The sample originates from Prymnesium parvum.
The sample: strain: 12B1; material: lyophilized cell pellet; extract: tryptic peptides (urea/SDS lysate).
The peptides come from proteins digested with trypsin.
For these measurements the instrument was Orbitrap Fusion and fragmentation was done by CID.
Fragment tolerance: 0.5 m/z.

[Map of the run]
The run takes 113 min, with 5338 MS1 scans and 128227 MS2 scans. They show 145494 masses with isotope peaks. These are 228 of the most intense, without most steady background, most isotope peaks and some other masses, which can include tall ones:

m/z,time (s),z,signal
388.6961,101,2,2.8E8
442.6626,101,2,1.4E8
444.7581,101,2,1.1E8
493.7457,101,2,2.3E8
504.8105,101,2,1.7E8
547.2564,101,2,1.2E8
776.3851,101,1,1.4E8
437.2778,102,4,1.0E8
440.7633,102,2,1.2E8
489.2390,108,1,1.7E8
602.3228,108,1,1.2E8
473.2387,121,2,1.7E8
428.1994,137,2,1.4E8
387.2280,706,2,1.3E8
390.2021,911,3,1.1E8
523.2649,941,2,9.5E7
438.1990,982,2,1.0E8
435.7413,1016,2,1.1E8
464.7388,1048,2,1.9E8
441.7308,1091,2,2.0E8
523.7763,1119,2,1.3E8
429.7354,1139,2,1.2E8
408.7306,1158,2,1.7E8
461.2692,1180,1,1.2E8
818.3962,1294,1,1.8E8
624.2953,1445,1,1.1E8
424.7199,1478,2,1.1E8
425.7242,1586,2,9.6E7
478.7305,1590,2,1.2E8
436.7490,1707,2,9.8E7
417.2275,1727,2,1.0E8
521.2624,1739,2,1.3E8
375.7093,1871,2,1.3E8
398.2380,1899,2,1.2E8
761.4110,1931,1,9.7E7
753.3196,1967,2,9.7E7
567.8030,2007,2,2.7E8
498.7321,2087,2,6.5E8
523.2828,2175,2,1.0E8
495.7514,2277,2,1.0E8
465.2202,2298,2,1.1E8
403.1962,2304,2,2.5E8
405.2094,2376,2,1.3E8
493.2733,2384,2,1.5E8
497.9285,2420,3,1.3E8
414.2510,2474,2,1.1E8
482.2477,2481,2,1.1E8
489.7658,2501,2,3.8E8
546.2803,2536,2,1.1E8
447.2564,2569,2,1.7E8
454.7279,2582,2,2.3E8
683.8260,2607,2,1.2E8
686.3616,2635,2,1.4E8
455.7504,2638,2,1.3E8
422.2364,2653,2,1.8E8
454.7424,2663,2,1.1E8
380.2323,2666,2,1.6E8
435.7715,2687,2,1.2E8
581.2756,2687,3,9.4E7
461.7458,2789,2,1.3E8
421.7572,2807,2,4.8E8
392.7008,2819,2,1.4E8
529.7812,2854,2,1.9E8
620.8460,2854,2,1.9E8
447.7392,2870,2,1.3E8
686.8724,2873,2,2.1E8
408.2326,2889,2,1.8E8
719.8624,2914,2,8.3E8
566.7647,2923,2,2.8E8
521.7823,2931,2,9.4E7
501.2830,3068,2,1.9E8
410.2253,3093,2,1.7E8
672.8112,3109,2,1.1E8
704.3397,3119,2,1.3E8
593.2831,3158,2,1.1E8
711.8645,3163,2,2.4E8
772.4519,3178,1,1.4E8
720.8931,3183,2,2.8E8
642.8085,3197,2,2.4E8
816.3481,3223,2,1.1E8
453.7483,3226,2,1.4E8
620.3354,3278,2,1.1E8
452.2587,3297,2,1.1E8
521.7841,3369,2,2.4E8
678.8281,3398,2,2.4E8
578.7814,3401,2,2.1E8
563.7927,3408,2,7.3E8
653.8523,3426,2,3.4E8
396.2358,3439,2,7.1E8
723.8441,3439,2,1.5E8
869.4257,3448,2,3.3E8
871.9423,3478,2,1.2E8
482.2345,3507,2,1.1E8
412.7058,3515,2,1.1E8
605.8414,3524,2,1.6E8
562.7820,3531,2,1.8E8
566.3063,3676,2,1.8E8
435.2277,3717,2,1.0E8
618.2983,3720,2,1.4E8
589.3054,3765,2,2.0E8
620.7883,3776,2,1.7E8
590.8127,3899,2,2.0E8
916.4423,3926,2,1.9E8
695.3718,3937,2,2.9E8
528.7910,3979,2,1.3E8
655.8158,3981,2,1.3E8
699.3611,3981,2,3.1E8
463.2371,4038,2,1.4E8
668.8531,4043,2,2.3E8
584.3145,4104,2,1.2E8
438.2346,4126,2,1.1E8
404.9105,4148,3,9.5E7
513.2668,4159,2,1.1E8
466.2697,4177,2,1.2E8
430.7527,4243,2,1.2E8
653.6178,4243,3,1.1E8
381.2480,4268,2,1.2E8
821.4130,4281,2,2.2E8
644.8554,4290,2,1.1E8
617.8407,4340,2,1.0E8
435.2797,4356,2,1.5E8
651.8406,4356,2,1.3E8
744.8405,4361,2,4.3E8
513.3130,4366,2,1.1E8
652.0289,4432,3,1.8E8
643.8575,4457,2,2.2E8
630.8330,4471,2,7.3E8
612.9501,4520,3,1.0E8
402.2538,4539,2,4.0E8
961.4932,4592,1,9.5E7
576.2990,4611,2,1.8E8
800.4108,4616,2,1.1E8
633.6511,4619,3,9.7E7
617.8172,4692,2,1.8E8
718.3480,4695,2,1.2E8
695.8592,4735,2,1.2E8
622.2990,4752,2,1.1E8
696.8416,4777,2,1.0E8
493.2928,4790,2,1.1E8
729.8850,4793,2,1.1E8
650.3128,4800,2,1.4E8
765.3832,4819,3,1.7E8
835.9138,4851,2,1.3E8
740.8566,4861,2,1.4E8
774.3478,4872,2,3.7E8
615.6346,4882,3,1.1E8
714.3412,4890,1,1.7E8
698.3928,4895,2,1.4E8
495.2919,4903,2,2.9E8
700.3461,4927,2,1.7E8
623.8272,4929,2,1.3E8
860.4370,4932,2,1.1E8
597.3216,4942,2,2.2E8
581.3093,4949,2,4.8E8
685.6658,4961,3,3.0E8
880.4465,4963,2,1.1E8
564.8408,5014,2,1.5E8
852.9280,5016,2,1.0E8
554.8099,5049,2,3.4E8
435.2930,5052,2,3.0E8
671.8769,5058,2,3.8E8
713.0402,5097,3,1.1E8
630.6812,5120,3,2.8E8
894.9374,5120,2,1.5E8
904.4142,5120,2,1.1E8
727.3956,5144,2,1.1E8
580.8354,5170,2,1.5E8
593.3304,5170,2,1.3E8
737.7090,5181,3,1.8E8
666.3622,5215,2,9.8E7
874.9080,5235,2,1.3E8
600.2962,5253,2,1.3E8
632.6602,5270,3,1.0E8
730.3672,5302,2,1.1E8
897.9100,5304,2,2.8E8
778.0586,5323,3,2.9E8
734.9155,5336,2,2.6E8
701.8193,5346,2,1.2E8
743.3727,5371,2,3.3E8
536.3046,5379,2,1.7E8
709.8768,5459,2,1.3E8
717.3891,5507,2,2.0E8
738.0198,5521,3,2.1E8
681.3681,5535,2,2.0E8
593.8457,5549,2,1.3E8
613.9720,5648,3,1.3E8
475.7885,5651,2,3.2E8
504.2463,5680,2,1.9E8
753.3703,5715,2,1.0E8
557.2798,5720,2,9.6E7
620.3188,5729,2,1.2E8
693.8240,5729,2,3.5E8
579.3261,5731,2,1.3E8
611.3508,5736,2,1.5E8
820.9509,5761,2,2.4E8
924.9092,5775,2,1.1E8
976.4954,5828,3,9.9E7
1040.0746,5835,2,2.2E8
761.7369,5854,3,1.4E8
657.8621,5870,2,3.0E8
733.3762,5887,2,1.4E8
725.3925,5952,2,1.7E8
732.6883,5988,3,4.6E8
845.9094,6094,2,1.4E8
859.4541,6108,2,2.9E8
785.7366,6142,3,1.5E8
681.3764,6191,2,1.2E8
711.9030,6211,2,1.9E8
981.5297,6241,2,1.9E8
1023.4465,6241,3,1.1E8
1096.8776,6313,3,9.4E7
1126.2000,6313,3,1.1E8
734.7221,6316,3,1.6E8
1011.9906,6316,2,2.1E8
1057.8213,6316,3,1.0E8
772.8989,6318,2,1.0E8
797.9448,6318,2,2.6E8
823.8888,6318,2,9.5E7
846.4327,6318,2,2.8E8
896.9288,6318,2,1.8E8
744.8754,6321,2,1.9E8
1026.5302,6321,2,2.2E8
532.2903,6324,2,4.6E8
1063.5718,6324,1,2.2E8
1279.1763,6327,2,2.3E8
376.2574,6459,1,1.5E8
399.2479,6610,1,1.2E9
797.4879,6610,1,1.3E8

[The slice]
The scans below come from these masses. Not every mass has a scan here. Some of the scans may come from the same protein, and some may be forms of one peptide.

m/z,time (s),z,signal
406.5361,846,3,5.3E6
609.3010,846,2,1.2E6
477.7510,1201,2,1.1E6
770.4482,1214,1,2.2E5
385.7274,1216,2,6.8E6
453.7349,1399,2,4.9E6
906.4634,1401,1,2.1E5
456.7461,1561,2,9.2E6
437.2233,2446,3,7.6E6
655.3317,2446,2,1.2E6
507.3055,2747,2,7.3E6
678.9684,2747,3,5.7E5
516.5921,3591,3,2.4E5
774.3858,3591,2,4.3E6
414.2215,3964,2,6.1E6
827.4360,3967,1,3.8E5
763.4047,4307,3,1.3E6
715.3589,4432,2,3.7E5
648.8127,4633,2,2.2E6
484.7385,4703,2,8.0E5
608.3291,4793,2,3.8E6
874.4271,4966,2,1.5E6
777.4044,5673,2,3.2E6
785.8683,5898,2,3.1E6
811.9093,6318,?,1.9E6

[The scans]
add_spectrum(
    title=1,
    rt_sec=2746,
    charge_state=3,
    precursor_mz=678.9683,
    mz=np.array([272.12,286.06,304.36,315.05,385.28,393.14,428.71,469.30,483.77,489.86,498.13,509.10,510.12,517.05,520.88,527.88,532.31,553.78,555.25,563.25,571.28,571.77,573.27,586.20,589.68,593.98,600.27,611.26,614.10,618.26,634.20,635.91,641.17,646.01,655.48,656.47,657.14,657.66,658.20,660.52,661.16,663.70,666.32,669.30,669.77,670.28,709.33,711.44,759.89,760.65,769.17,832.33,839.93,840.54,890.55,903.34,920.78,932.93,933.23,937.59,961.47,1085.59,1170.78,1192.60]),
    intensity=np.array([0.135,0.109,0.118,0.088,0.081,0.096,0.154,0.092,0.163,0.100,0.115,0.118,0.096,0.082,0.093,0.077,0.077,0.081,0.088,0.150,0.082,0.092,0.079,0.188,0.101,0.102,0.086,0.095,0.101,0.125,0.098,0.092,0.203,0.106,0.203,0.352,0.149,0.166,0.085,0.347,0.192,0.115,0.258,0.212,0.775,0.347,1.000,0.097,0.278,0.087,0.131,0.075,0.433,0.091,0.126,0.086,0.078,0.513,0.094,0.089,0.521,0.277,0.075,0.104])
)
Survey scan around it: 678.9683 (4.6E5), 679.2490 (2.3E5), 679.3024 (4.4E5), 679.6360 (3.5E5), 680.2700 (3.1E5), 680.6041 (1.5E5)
Explained peaks: y2 (304.36) | b5 (517.05) | y4-H2O (571.28) | b6-H2O (600.27) | b6 (618.26) | y11 2+ (660.52) | b13 2+ (666.32) | y12 2+ (709.33) | y13 2+ (759.89) | y14 2+ (839.93) | y16 2+ (932.93) | y17 2+ (961.47)
Interpretation: IGGEC(cam)TPGELSETDREER
Conf.: 90%
Not ruled out: none
From: Uncharacterized protein (AB1Y20_016260, A0AB34IER4)

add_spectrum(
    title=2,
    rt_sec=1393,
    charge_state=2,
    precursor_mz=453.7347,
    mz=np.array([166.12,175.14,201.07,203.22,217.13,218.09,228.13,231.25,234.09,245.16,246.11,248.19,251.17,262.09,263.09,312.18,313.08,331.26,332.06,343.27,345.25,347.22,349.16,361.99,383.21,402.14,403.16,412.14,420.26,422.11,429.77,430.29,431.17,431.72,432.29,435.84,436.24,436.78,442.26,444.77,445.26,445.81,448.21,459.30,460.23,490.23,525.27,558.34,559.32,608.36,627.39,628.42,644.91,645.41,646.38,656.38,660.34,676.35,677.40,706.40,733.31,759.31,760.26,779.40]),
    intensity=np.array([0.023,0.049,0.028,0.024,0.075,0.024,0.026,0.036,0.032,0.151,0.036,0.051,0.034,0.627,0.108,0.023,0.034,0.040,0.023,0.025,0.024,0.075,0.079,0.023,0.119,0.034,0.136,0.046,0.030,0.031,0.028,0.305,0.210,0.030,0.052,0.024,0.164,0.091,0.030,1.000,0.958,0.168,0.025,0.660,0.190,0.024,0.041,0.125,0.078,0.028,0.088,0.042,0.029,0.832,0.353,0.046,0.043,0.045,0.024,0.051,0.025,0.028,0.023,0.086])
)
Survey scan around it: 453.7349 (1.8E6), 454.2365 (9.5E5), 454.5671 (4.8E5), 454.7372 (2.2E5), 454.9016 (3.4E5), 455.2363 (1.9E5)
Explained peaks: a2 (234.09) | b2-NH3 (245.16) | y2 (248.19) | b2 (262.09) | b3 (349.16) | a4 (420.26) | b4-H2O (430.29) | y4-NH3 (442.26) | parent-H2O 2+ (444.77) | b4 (448.21) | y4 (459.30) | y4 13C (460.23) | y5 (558.34) | y6-H2O (627.39) | y6 (645.41) | y6 13C (646.38)
Interpretation: FNSVPNTK
Conf.: 99%
Not ruled out: none
From: Heat shock protein 70 (AB1Y20_014530, A0AB34IAS9)

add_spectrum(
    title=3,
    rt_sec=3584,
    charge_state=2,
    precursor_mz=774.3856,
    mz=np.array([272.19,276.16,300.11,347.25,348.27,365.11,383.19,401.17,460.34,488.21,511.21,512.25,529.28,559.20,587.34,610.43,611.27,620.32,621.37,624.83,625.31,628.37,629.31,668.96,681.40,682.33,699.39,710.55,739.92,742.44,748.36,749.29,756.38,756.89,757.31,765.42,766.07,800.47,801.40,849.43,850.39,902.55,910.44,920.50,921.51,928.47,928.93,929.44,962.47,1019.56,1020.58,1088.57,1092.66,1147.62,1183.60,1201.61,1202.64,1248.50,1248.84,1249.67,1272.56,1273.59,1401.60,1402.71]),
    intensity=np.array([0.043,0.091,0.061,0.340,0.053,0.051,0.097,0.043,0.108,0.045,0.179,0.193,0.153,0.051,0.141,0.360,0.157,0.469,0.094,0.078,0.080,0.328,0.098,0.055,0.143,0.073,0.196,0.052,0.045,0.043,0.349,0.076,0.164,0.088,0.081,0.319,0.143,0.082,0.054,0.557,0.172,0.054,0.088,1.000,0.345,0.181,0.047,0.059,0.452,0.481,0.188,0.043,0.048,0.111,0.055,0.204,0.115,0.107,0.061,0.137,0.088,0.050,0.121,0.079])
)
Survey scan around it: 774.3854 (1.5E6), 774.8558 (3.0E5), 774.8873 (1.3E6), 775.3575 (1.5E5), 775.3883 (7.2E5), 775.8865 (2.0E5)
Explained peaks: a3 (272.19) | y2 (276.16) | b3 (300.11) | y3 (347.25) | b4-H2O (383.19) | b4 (401.17) | y4 (460.34) | b5-H2O (511.21) | b5-NH3 (512.25) | b5 (529.28) | b6-H2O (610.43) | y5 (620.32) | y5 13C (621.37) | y11 2+ (624.83) | b6 (628.37) | b6 13C (629.31) | b7-H2O (681.40) | b7 (699.39) | y6 (748.36) | y6 13C (749.29) | parent-H2O 2+ (765.42) | b8 (800.47) | b8 13C (801.40) | y7 (849.43) | y7 13C (850.39) | y8-H2O (902.55) | b9-H2O (910.44) | y8 (920.50) | y8 13C (921.51) | b9 (928.47) | y9 (1019.56) | y9 13C (1020.58) | b10 (1088.57) | y10 (1147.62) | b11-H2O (1183.60) | b11 (1201.61) | b11 13C (1202.64) | y11 (1248.50) | b12 (1272.56) | b12 13C (1273.59) | b13 (1401.60) | b13 13C (1402.71)
Interpretation: EAVTQVATQC(cam)IAEK
Conf.: 99%
Not ruled out: none
From: Glucosamine/galactosamine-6-phosphate isomerase domain-containing protein (AB1Y20_013779, A0AB34IE75)

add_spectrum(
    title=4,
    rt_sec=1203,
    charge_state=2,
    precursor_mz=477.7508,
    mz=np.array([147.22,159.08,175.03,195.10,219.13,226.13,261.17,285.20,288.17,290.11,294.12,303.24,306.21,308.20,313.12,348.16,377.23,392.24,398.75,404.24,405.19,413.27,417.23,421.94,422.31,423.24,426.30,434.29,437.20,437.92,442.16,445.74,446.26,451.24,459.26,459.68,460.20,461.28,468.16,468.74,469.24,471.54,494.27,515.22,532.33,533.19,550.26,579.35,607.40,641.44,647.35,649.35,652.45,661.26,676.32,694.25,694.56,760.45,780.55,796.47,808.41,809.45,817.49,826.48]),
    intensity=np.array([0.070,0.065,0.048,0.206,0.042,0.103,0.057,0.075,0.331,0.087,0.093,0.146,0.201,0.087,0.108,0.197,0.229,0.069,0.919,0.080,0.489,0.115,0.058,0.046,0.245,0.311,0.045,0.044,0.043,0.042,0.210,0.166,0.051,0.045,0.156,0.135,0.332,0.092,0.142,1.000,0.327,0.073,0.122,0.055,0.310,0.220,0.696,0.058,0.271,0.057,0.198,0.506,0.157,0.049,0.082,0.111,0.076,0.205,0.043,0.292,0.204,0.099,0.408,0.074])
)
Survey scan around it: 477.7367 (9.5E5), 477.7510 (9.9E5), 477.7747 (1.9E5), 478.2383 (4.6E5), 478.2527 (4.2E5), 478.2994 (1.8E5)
Explained peaks: y1 (147.22) | b2 (195.10) | y2 (261.17) | b3-H2O (290.11) | b3 (308.20) | y3 (348.16) | b4-H2O or b8 2+ (405.19) | b4 (423.24) | y4 (461.28) | parent-H2O 2+ (468.74) | b5 (494.27) | y5-NH3 (515.22) | y5 (532.33) | a6 (579.35) | b6 (607.40) | y6 (647.35) | b7-H2O (676.32) | b7 (694.25) | y7 (760.45) | b8 (808.41) | b8 13C (809.45) | y8 (817.49)
Interpretation: HGIDALSNK
Conf.: 99%
Not ruled out: none
From: Heat shock protein 70 (AB1Y20_014530, A0AB34IAS9)

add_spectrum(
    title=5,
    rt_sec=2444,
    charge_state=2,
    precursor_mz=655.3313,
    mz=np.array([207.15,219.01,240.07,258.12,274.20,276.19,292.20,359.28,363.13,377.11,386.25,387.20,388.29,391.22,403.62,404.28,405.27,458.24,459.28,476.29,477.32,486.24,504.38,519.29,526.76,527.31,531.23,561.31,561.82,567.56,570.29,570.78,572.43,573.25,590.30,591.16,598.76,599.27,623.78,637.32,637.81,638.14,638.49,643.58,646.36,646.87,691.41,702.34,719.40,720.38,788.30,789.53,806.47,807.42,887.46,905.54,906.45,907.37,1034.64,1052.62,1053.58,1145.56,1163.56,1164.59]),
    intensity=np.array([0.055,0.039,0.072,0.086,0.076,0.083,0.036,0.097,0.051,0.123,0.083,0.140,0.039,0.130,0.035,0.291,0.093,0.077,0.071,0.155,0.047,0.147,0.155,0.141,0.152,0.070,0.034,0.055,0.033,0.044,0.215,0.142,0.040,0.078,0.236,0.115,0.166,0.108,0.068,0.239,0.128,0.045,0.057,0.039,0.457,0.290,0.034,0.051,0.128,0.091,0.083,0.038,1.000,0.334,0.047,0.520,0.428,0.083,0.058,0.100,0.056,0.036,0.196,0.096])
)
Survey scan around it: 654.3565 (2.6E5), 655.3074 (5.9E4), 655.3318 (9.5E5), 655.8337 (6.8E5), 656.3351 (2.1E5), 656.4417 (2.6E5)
Explained peaks: b3-H2O (240.07) | b3 (258.12) | y2 (276.19) | y3-H2O (386.25) | b4-H2O or y3-NH3 (387.20) | y3 (404.28) | b4 (405.27) | a5 (476.29) | b5-H2O (486.24) | b5 (504.38) | y4 (519.29) | y9 2+ (526.76) | y10-H2O 2+ (561.31) | y10 2+ (570.29) | y5-H2O (572.43) | y5 (590.30) | y5 13C (591.16) | y11 2+ (598.76) | parent-H2O 2+ (646.36) | y6 (719.40) | y7 (806.47) | y7 13C (807.42) | y8-H2O (887.46) | y8 (905.54) | y9 (1052.62) | y9 13C (1053.58) | b11-H2O (1145.56) | b11 (1163.56) | b11 13C (1164.59)
Interpretation: LGSFVSEADKEK
Conf.: 99%
Not ruled out: none
From: Heat shock protein 70 (AB1Y20_014530, A0AB34IAS9)

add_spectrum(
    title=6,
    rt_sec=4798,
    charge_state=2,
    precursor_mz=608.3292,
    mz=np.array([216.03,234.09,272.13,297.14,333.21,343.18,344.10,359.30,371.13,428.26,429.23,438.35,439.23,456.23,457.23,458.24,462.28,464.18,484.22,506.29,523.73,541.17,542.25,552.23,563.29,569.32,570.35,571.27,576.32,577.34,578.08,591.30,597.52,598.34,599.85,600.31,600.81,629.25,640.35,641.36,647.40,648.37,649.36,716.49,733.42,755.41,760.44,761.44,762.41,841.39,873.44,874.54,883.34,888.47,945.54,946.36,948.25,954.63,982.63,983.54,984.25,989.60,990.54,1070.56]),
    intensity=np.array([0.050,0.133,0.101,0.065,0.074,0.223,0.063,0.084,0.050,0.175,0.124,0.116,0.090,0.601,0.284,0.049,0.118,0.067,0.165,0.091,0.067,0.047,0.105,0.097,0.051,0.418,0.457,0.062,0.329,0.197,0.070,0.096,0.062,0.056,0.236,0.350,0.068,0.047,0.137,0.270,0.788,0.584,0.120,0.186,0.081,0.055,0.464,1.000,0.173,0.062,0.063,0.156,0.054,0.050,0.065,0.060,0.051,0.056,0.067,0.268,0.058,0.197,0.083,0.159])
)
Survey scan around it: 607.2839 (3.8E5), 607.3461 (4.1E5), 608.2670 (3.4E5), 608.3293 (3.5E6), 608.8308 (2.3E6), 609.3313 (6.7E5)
Explained peaks: y2 (234.09) | y3 (333.21) | b4 (343.18) | a5 (428.26) | b5-H2O (438.35) | b5 (456.23) | y4 (462.28) | b6 (569.32) | y5 (576.32) | parent-NH3 2+ (600.31) | y6-H2O (629.25) | b7 (640.35) | y6 (647.40) | y7 (760.44) | y8 (873.44) | b9 (883.34) | b10 (982.63)
Interpretation: GGIDILANEVSK
Conf.: 99%
Not ruled out: none
From: Heat shock protein 70 (AB1Y20_014530, A0AB34IAS9)

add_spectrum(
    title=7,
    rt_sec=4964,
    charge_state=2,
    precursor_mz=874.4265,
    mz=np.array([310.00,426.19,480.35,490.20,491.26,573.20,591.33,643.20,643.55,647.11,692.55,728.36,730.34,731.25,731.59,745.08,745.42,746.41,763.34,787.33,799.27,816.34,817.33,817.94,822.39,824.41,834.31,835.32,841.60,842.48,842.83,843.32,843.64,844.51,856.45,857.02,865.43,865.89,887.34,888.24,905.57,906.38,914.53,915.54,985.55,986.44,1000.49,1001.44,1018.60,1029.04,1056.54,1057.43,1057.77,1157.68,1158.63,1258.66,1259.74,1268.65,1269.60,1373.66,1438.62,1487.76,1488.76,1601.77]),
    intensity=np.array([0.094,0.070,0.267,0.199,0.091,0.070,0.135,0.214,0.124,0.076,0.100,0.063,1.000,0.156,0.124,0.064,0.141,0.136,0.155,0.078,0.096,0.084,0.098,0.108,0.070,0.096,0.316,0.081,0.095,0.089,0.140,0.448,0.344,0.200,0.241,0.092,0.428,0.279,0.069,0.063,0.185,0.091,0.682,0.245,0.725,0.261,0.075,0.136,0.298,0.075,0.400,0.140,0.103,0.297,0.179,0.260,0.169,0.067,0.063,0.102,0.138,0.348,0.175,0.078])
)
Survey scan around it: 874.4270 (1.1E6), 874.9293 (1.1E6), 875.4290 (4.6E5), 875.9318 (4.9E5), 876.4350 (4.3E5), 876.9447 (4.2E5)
Explained peaks: y4 (480.35) | b4 (490.20) | b5-H2O (573.20) | b5 (591.33) | y5 (643.55) | y6 (730.34) | y6 13C (731.25) | b7-H2O (745.42) | b7 (763.34) | b8-H2O (816.34) | b8-NH3 (817.33) | y15 2+ (817.94) | b8 (834.31) | b8 13C (835.32) | y7 (843.32) | parent-H2O 2+ (865.43) | b9-H2O (887.34) | y8 (914.53) | y8 13C (915.54) | y9 (985.55) | y9 13C (986.44) | b10-H2O (1000.49) | b10-NH3 (1001.44) | b10 (1018.60) | y10 (1056.54) | y10 13C (1057.43) | y11 (1157.68) | y11 13C (1158.63) | y12 (1258.66) | y12 13C (1259.74) | b12 (1268.65) | b12 13C (1269.60) | y13 (1373.66) | b14 (1438.62) | y14 (1487.76) | y14 13C (1488.76) | b15 (1601.77)
Interpretation: LM(ox)NDTTAAALSYGIYK
Conf.: 99%
Not ruled out: none
From: Heat shock protein 70 (AB1Y20_014530, A0AB34IAS9)

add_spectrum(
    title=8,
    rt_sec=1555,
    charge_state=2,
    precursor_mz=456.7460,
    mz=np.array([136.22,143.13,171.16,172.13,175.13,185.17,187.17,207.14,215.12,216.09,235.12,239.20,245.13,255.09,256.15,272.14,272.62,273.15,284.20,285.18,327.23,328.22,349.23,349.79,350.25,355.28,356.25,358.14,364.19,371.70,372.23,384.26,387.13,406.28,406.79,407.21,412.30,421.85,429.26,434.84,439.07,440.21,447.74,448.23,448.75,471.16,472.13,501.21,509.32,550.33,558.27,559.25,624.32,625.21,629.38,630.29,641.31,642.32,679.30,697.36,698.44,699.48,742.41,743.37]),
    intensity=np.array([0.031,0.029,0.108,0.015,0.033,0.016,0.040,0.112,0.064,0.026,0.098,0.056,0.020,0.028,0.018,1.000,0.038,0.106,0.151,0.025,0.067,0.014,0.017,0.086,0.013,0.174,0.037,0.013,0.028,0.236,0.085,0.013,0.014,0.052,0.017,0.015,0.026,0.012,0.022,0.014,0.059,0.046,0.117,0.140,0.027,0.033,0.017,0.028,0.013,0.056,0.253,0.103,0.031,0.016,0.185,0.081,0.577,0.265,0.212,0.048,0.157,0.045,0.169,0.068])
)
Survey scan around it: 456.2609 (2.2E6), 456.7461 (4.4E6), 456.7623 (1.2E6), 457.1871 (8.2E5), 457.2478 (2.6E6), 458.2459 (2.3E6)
Explained peaks: a2 (143.13) | b2 (171.16) | y1 (175.13) | y2-NH3 (255.09) | y2 (272.14) | b3 (284.20) | a4 (327.23) | b4 (355.28) | b4 13C (356.25) | y7 2+ (371.70) | b5 (412.30) | parent-H2O 2+ (447.74) | y4 (501.21) | y5 (558.27) | y5 13C (559.25) | b7-NH3 (624.32) | b7-NH3 13C (625.21) | y6 (629.38) | y6 13C (630.29) | b7 (641.31) | b7 13C (642.32) | y7 (742.41) | y7 13C (743.37)
Interpretation: VALAGNDPR
Conf.: 99%
Not ruled out: none
From: Glucosamine/galactosamine-6-phosphate isomerase domain-containing protein (AB1Y20_013779, A0AB34IE75)

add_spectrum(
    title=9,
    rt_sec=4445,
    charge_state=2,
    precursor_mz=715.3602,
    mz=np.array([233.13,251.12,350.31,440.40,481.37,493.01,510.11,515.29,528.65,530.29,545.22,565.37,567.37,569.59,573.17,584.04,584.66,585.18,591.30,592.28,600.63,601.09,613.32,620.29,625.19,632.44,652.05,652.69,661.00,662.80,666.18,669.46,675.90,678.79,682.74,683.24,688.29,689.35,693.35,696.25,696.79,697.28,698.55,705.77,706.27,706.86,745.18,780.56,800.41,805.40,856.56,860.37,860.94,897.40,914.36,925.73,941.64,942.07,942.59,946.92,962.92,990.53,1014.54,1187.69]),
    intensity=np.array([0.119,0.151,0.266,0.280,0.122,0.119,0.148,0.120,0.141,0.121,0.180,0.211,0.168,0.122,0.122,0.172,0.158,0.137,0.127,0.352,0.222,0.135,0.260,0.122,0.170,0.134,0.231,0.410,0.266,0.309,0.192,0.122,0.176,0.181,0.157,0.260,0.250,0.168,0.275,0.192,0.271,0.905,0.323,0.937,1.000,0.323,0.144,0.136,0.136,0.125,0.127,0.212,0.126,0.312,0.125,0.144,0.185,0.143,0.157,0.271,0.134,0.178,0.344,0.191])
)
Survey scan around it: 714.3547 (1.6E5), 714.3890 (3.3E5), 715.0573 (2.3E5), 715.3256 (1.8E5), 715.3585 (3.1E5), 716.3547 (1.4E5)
Explained peaks: y4 (440.40) | y5 (569.59) | y6 (698.55) | parent-H2O 2+ (706.27) | b9 (990.53) | y11 (1187.69)
Interpretation: LEGLAM(ox)TEEPPVK
Conf.: 90%
Not ruled out: none
From: Heat shock protein 70 (AB1Y20_014530, A0AB34IAS9)

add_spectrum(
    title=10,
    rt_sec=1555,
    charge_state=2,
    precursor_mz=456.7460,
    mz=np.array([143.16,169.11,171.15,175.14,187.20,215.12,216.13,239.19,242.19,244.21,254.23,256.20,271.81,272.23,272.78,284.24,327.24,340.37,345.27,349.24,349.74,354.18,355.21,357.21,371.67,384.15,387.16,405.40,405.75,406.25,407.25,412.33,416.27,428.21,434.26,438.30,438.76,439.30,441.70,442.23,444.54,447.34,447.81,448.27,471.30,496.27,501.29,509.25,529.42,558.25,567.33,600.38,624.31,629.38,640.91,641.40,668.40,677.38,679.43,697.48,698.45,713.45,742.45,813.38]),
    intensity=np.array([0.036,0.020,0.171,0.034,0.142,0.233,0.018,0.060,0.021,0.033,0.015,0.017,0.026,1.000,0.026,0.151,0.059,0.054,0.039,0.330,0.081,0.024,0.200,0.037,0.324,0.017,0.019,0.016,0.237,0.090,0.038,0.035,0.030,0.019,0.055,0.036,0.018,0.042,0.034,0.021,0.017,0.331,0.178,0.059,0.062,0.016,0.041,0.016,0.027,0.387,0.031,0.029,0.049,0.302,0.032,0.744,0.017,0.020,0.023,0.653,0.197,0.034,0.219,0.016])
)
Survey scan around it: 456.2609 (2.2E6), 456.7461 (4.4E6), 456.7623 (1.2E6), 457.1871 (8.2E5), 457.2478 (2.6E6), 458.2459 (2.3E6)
Same precursor as scan 8 and at about the same time. The peaks in common include scan 8's b7, y1, y2, y4, y5, y6, y7 and y7 2+.
Explained peaks: a2 (143.16) | b2 (171.15) | y1 (175.14) | y2 (272.23) | b3 (284.24) | a4 (327.24) | b4 (355.21) | y7 2+ (371.67) | b5 (412.33) | parent-H2O 2+ (447.34) | y4 (501.29) | y5 (558.25) | b7-NH3 (624.31) | y6 (629.38) | b7 (641.40) | y7 (742.45)
Interpretation: VALAGNDPR
Conf.: 99%
Not ruled out: none
From: Glucosamine/galactosamine-6-phosphate isomerase domain-containing protein (AB1Y20_013779, A0AB34IE75)

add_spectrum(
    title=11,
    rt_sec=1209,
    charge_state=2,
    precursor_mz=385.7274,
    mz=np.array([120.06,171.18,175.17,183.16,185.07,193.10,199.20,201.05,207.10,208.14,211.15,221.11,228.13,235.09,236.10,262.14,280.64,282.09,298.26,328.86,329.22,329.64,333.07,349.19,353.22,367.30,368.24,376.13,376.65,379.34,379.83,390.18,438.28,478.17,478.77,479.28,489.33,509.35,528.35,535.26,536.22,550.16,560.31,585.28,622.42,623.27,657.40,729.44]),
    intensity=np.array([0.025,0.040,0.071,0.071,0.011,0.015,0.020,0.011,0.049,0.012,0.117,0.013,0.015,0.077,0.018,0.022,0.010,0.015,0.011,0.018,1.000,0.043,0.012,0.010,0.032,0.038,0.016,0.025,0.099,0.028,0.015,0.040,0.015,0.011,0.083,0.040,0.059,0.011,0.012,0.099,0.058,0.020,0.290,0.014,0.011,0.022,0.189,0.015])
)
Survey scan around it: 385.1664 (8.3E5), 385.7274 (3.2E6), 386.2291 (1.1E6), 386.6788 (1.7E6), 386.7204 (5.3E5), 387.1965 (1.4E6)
Explained peaks: y1 (175.17) | a2 (183.16) | b2 (211.15) | y2 (262.14) | y6 2+ (329.22) | a4 (353.22) | parent-H2O 2+ (376.65) | y3 (390.18) | y4 (489.33) | y5 (560.31) | y6 (657.40)
Interpretation: IPAVQSR
Conf.: 99%
Not ruled out: none
From: Heat shock protein 70 (AB1Y20_014530, A0AB34IAS9)

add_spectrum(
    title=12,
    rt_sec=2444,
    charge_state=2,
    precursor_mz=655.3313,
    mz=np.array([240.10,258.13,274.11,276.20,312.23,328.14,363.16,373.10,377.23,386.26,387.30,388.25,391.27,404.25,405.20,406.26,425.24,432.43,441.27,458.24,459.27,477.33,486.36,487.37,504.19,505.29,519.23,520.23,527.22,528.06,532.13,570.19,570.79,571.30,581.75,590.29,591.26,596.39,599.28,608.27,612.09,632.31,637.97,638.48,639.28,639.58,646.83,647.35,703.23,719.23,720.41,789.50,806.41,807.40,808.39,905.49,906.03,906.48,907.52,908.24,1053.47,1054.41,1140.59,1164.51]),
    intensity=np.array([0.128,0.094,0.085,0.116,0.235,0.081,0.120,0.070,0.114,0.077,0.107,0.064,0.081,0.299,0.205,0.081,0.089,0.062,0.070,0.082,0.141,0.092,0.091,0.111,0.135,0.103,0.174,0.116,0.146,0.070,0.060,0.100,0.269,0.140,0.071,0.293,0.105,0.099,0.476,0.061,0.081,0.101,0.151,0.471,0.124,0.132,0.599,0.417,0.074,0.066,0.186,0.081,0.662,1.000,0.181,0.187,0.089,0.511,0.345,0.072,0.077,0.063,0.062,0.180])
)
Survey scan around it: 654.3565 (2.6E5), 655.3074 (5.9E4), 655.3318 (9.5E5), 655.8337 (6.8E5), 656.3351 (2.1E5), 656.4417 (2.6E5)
The same precursor as scan 5 and at about the same time. The peaks in common include that scan's y2, y3, y4, y5, y6, y7, y8 and y10 2+.
Explained peaks: b3-H2O (240.10) | b3 (258.13) | y2 (276.20) | a4 (377.23) | y3-H2O (386.26) | b4-H2O or y3-NH3 (387.30) | y3 (404.25) | b4 (405.20) | b5-H2O (486.36) | b5 (504.19) | y4 (519.23) | y10 2+ (570.19) | y5 (590.29) | y11 2+ (599.28) | y6 (719.23) | b7 (720.41) | y7 (806.41) | y8 (905.49) | b9 (906.48) | b9 13C (907.52)
Interpretation: LGSFVSEADKEK
Conf.: 99%
Not ruled out: none
From: Heat shock protein 70 (AB1Y20_014530, A0AB34IAS9)

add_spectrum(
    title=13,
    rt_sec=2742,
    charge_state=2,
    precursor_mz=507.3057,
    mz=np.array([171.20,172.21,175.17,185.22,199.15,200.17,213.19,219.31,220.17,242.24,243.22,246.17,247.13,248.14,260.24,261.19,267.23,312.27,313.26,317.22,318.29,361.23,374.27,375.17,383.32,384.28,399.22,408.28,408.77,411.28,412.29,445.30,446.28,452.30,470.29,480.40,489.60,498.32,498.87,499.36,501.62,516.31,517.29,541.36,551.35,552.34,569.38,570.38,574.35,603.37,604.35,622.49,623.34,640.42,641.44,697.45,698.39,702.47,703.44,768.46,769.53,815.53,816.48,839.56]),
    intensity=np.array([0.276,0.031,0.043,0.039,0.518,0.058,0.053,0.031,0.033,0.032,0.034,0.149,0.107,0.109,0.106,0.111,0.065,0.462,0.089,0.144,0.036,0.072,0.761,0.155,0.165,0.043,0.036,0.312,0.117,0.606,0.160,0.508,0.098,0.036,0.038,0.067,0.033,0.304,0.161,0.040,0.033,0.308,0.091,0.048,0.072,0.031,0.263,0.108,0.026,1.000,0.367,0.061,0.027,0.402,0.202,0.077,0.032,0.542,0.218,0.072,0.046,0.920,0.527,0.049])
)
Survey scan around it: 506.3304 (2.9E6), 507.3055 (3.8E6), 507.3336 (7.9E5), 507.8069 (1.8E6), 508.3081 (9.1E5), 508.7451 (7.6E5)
Explained peaks: a2 (171.20) | y1 (175.17) | b2 (199.15) | y2 (246.17) | b3 (312.27) | y3 (317.22) | y4 (374.27) | y4 13C (375.17) | a4 (383.32) | y9 2+ (408.28) | b4 (411.28) | b4 13C (412.29) | y5 (445.30) | y5 13C (446.28) | b5-H2O (480.40) | y6 (516.31) | y6 13C (517.29) | a6 (541.36) | b6-H2O (551.35) | b6-H2O 13C (552.34) | b6 (569.38) | b6 13C (570.38) | y7 (603.37) | y7 13C (604.35) | b7-H2O (622.49) | b7-H2O 13C (623.34) | b7 (640.42) | b7 13C (641.44) | b8 (697.45) | b8 13C (698.39) | y8 (702.47) | y8 13C (703.44) | b9 (768.46) | b9 13C (769.53) | y9 (815.53) | y9 13C (816.48) | b10 (839.56)
Interpretation: VVLVSAAGAAR
Conf.: 99%
Not ruled out: none
From: Glucosamine/galactosamine-6-phosphate isomerase domain-containing protein (AB1Y20_013779, A0AB34IE75)

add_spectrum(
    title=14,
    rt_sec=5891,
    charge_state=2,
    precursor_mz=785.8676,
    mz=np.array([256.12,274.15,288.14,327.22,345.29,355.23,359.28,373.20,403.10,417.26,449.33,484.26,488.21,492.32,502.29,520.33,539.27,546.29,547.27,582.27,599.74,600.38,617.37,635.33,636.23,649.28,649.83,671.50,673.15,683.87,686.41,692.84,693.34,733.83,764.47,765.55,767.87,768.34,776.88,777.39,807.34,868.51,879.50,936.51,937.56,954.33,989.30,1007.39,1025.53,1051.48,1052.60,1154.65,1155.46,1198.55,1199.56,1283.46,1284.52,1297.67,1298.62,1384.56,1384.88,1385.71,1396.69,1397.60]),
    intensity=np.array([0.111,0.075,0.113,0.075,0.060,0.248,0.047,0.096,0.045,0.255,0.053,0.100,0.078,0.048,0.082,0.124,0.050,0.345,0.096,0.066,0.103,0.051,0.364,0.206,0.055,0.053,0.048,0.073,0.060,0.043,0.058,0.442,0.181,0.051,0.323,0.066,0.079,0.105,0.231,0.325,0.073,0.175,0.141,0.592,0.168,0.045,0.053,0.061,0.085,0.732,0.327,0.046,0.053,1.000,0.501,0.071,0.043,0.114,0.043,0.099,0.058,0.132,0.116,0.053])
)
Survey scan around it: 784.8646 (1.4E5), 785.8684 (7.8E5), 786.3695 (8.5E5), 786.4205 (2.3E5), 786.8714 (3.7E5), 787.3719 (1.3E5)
Explained peaks: b3-H2O (256.12) | b3 (274.15) | y2 (288.14) | a4 (345.29) | b4-H2O (355.23) | b4 (373.20) | y3 (417.26) | a5 (492.32) | b5-H2O (502.29) | b5 (520.33) | y4 (546.29) | y4 13C (547.27) | y10 2+ (599.74) | y5-NH3 (600.38) | y5 (617.37) | b6 (635.33) | b6 13C (636.23) | y11 2+ (649.28) | y12-H2O 2+ (683.87) | y12 2+ (692.84) | y6 (764.47) | y6 13C (765.55) | parent-H2O 2+ (776.88) | b8 (807.34) | y7 (879.50) | y8 (936.51) | y8 13C (937.56) | b9 (954.33) | b10 (1025.53) | y9 (1051.48) | y9 13C (1052.60) | b11 (1154.65) | y10 (1198.55) | y10 13C (1199.56) | b12 (1283.46) | b12 13C (1284.52) | y11 (1297.67) | y11 13C (1298.62) | y12 (1384.56) | b13 (1396.69) | b13 13C (1397.60)
Interpretation: SVSVFDGDFAEEIR
Conf.: 99%
Not ruled out: none
From: Glucosamine/galactosamine-6-phosphate isomerase domain-containing protein (AB1Y20_013779, A0AB34IE75)

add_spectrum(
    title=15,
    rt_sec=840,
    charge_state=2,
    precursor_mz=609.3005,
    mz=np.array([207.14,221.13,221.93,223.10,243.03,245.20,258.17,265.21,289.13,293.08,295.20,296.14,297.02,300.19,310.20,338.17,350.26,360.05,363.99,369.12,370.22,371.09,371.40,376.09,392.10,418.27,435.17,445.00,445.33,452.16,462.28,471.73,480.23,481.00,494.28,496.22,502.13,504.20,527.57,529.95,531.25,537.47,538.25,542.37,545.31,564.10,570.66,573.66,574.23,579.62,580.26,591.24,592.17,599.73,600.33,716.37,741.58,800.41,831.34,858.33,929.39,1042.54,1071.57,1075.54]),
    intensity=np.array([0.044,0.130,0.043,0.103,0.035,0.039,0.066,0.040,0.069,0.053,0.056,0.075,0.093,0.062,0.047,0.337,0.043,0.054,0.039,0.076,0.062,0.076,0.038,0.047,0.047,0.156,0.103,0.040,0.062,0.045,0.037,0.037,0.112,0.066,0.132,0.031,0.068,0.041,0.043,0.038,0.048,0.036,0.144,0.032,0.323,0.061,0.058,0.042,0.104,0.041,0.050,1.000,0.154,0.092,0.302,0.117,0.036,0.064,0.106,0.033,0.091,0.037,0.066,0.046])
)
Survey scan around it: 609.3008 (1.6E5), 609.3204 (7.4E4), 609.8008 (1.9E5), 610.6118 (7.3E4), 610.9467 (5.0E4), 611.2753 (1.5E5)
Explained peaks: b3 (258.17) | y3 (289.13) | b4-H2O (369.12) | y4 (418.27) | b5 (502.13) | y5 (531.25) | y10 2+ (538.25) | y11 2+ (574.23) | parent-H2O 2+ (600.33) | y7 (716.37) | b8 (800.41) | y8 (831.34) | b9 (929.39) | b11 (1071.57) | y10 (1075.54)
Interpretation: AADEDGKIEAAK
Conf.: 99%
Not ruled out: none
From: Heat shock protein 70 (AB1Y20_014530, A0AB34IAS9)

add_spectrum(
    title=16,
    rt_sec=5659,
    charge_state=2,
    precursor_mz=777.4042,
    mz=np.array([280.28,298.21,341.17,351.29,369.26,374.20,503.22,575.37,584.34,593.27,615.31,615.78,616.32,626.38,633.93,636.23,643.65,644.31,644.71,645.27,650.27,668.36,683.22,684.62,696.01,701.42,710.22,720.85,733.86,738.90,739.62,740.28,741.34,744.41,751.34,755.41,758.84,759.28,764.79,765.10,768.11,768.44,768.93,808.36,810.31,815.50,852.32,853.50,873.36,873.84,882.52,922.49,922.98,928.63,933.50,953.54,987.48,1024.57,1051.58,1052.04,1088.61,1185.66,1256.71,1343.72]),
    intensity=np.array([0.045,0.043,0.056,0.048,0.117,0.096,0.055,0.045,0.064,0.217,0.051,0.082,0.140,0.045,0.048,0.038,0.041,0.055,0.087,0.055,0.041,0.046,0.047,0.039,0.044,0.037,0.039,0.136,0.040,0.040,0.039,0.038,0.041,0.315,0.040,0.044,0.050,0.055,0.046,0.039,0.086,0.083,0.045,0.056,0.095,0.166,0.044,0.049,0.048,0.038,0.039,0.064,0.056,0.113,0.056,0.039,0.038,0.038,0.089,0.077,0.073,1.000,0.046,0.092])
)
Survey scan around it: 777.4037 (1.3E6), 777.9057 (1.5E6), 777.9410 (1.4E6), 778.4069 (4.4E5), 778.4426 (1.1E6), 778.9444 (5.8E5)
Explained peaks: b3-H2O (280.28) | b3 (298.21) | a4 (341.17) | b4-H2O (351.29) | b4 (369.26) | y4 (374.20) | y5 (503.22) | y12 2+ (593.27) | y6 (616.32) | b6 (626.38) | y15 2+ (720.85) | y8 (744.41) | parent-H2O 2+ (768.44) | b8 (810.31) | y9 (815.50) | y10 (928.63) | b11 (1051.58) | y11 (1088.61) | y12 (1185.66) | y13 (1256.71) | y14 (1343.72)
Interpretation: LPSAPC(cam)LAGALEAAGR
Conf.: 99%
Not ruled out: none
From: Glucosamine/galactosamine-6-phosphate isomerase domain-containing protein (AB1Y20_013779, A0AB34IE75)

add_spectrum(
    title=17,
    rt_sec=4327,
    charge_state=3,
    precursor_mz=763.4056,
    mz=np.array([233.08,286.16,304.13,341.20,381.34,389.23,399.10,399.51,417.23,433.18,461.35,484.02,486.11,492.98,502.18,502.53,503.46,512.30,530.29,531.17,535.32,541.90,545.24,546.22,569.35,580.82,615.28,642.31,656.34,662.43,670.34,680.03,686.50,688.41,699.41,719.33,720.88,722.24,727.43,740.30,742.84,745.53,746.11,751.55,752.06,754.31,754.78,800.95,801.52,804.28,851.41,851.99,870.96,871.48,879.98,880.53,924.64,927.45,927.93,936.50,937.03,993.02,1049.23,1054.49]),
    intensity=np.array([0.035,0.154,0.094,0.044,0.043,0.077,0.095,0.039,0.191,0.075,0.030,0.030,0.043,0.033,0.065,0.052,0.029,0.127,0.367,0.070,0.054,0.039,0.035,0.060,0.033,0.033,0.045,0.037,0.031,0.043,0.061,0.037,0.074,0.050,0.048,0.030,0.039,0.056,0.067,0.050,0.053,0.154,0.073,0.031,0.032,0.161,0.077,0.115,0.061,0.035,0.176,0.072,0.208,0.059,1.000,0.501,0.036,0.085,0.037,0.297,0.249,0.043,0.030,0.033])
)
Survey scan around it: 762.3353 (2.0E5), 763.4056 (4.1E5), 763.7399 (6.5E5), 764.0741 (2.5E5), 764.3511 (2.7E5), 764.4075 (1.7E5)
Explained peaks: b2 (233.08) | b3-H2O (286.16) | b3 (304.13) | y3 (341.20) | b4-H2O (399.10) | b4 (417.23) | b5-H2O (512.30) | b5 (530.29) | b5 13C (531.17) | y5 (535.32) | b6-H2O (569.35) | b7-H2O (670.34) | b7 (688.41) | y13 2+ (720.88) | y14 2+ (800.95) | y15 2+ (851.41) | y16-H2O 2+ (870.96) | y16 2+ (879.98) | y17-H2O 2+ (927.45) | y17 2+ (936.50) | y18 2+ (993.02)
Interpretation: MTALIGTC(cam)EPIVNQPKPPPPK
Conf.: 99%
Not ruled out: none
From: Heat shock protein 70 (AB1Y20_014530, A0AB34IAS9)

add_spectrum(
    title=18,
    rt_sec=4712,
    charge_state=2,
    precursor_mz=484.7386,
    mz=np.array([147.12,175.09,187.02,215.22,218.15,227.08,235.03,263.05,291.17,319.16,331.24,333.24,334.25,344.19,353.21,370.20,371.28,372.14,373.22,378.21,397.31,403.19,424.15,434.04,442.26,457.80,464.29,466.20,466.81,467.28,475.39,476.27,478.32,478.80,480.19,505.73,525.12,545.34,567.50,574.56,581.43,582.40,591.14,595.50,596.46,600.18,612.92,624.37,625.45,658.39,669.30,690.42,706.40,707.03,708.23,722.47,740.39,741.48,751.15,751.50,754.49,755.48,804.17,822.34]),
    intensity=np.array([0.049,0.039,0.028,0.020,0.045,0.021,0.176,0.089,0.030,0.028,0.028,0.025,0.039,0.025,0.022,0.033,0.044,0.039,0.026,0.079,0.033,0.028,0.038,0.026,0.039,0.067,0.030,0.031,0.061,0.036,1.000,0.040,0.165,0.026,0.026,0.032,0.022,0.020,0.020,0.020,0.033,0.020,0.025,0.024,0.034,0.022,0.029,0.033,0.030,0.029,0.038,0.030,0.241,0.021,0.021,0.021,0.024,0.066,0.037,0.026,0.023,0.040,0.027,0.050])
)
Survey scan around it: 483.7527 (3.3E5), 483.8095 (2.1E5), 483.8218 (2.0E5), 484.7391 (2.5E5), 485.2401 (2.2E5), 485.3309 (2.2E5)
Explained peaks: y1 (147.12) | y2 (218.15) | a2 (235.03) | b2 (263.05) | y3 (331.24) | b3 (378.21) | parent-H2O 2+ (475.39) | b4 (525.12) | y6 (706.40) | b7 (822.34)
Interpretation: DFDM(ox)LLAK
Conf.: 99%
Not ruled out: none
From: Heat shock protein 70 (AB1Y20_014530, A0AB34IAS9)

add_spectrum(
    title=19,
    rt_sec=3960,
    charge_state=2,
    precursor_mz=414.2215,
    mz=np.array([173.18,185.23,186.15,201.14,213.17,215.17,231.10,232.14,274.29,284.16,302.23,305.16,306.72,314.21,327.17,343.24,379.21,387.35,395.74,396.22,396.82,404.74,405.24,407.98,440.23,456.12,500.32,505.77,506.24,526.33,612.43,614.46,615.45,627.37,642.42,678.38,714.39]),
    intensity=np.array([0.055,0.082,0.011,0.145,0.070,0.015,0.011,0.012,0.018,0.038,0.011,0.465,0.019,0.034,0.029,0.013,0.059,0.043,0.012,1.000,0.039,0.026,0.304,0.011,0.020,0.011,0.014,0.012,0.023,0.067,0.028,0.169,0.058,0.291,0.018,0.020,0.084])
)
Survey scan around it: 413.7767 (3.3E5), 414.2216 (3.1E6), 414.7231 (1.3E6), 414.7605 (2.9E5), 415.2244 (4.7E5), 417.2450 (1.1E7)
Explained peaks: a2 (173.18) | b2 (201.14) | y2 (232.14) | b3-H2O (284.16) | y5-H2O 2+ (305.16) | y5 2+ (314.21) | y3 (379.21) | parent-H2O 2+ (405.24) | y4 (526.33) | y5 (627.37) | y6 (714.39)
Interpretation: ISTFFGR
Conf.: 99%
Not ruled out: none
From: Heat shock protein 70 (AB1Y20_014530, A0AB34IAS9)

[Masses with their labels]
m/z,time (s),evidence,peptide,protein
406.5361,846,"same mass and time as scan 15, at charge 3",AADEDGKIEAAK,Heat shock protein 70 (A0AB34IAS9)
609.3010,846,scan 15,AADEDGKIEAAK,Heat shock protein 70 (A0AB34IAS9)
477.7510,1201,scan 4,HGIDALSNK,Heat shock protein 70 (A0AB34IAS9)
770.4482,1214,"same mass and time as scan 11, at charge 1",IPAVQSR,Heat shock protein 70 (A0AB34IAS9)
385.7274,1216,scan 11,IPAVQSR,Heat shock protein 70 (A0AB34IAS9)
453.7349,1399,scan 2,FNSVPNTK,Heat shock protein 70 (A0AB34IAS9)
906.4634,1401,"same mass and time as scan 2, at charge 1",FNSVPNTK,Heat shock protein 70 (A0AB34IAS9)
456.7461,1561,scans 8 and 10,VALAGNDPR,Glucosamine/galactosamine-6-phosphate isomerase domain-containing protein (A0AB34IE75)
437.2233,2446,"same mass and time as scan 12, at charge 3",LGSFVSEADKEK,Heat shock protein 70 (A0AB34IAS9)
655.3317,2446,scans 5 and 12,LGSFVSEADKEK,Heat shock protein 70 (A0AB34IAS9)
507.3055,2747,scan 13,VVLVSAAGAAR,Glucosamine/galactosamine-6-phosphate isomerase domain-containing protein (A0AB34IE75)
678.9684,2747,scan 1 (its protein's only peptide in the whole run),IGGEC(cam)TPGELSETDREER,Uncharacterized protein (A0AB34IER4) (rests on one peptide)
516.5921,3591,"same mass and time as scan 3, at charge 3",EAVTQVATQC(cam)IAEK,Glucosamine/galactosamine-6-phosphate isomerase domain-containing protein (A0AB34IE75)
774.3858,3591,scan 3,EAVTQVATQC(cam)IAEK,Glucosamine/galactosamine-6-phosphate isomerase domain-containing protein (A0AB34IE75)
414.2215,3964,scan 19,ISTFFGR,Heat shock protein 70 (A0AB34IAS9)
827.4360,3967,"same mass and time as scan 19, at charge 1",ISTFFGR,Heat shock protein 70 (A0AB34IAS9)
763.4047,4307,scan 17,MTALIGTC(cam)EPIVNQPKPPPPK,Heat shock protein 70 (A0AB34IAS9)
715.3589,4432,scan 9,LEGLAM(ox)TEEPPVK,Heat shock protein 70 (A0AB34IAS9)
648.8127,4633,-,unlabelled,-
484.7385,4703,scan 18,DFDM(ox)LLAK,Heat shock protein 70 (A0AB34IAS9)
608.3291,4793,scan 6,GGIDILANEVSK,Heat shock protein 70 (A0AB34IAS9)
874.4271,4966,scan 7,LM(ox)NDTTAAALSYGIYK,Heat shock protein 70 (A0AB34IAS9)
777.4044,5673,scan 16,LPSAPC(cam)LAGALEAAGR,Glucosamine/galactosamine-6-phosphate isomerase domain-containing protein (A0AB34IE75)
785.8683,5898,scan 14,SVSVFDGDFAEEIR,Glucosamine/galactosamine-6-phosphate isomerase domain-containing protein (A0AB34IE75)
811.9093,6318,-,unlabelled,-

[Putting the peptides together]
- Scans 2, 4, 5, 6, 7, 9, 11, 12, 15, 17, 18 and 19: 11 peptides of Heat shock protein 70 (AB1Y20_014530, A0AB34IAS9). These scans cover residues 23-34, 171-186, 234-241, 251-259, 349-362, 442-449, 490-501, 657-668, 770-782 and 790-810 of its 851 residues.
- Scans 3, 8, 10, 13, 14 and 16: 5 peptides of Glucosamine/galactosamine-6-phosphate isomerase domain-containing protein (AB1Y20_013779, A0AB34IE75). These scans cover residues 38-65, 103-118, 191-199 and 217-227 of its 277 residues.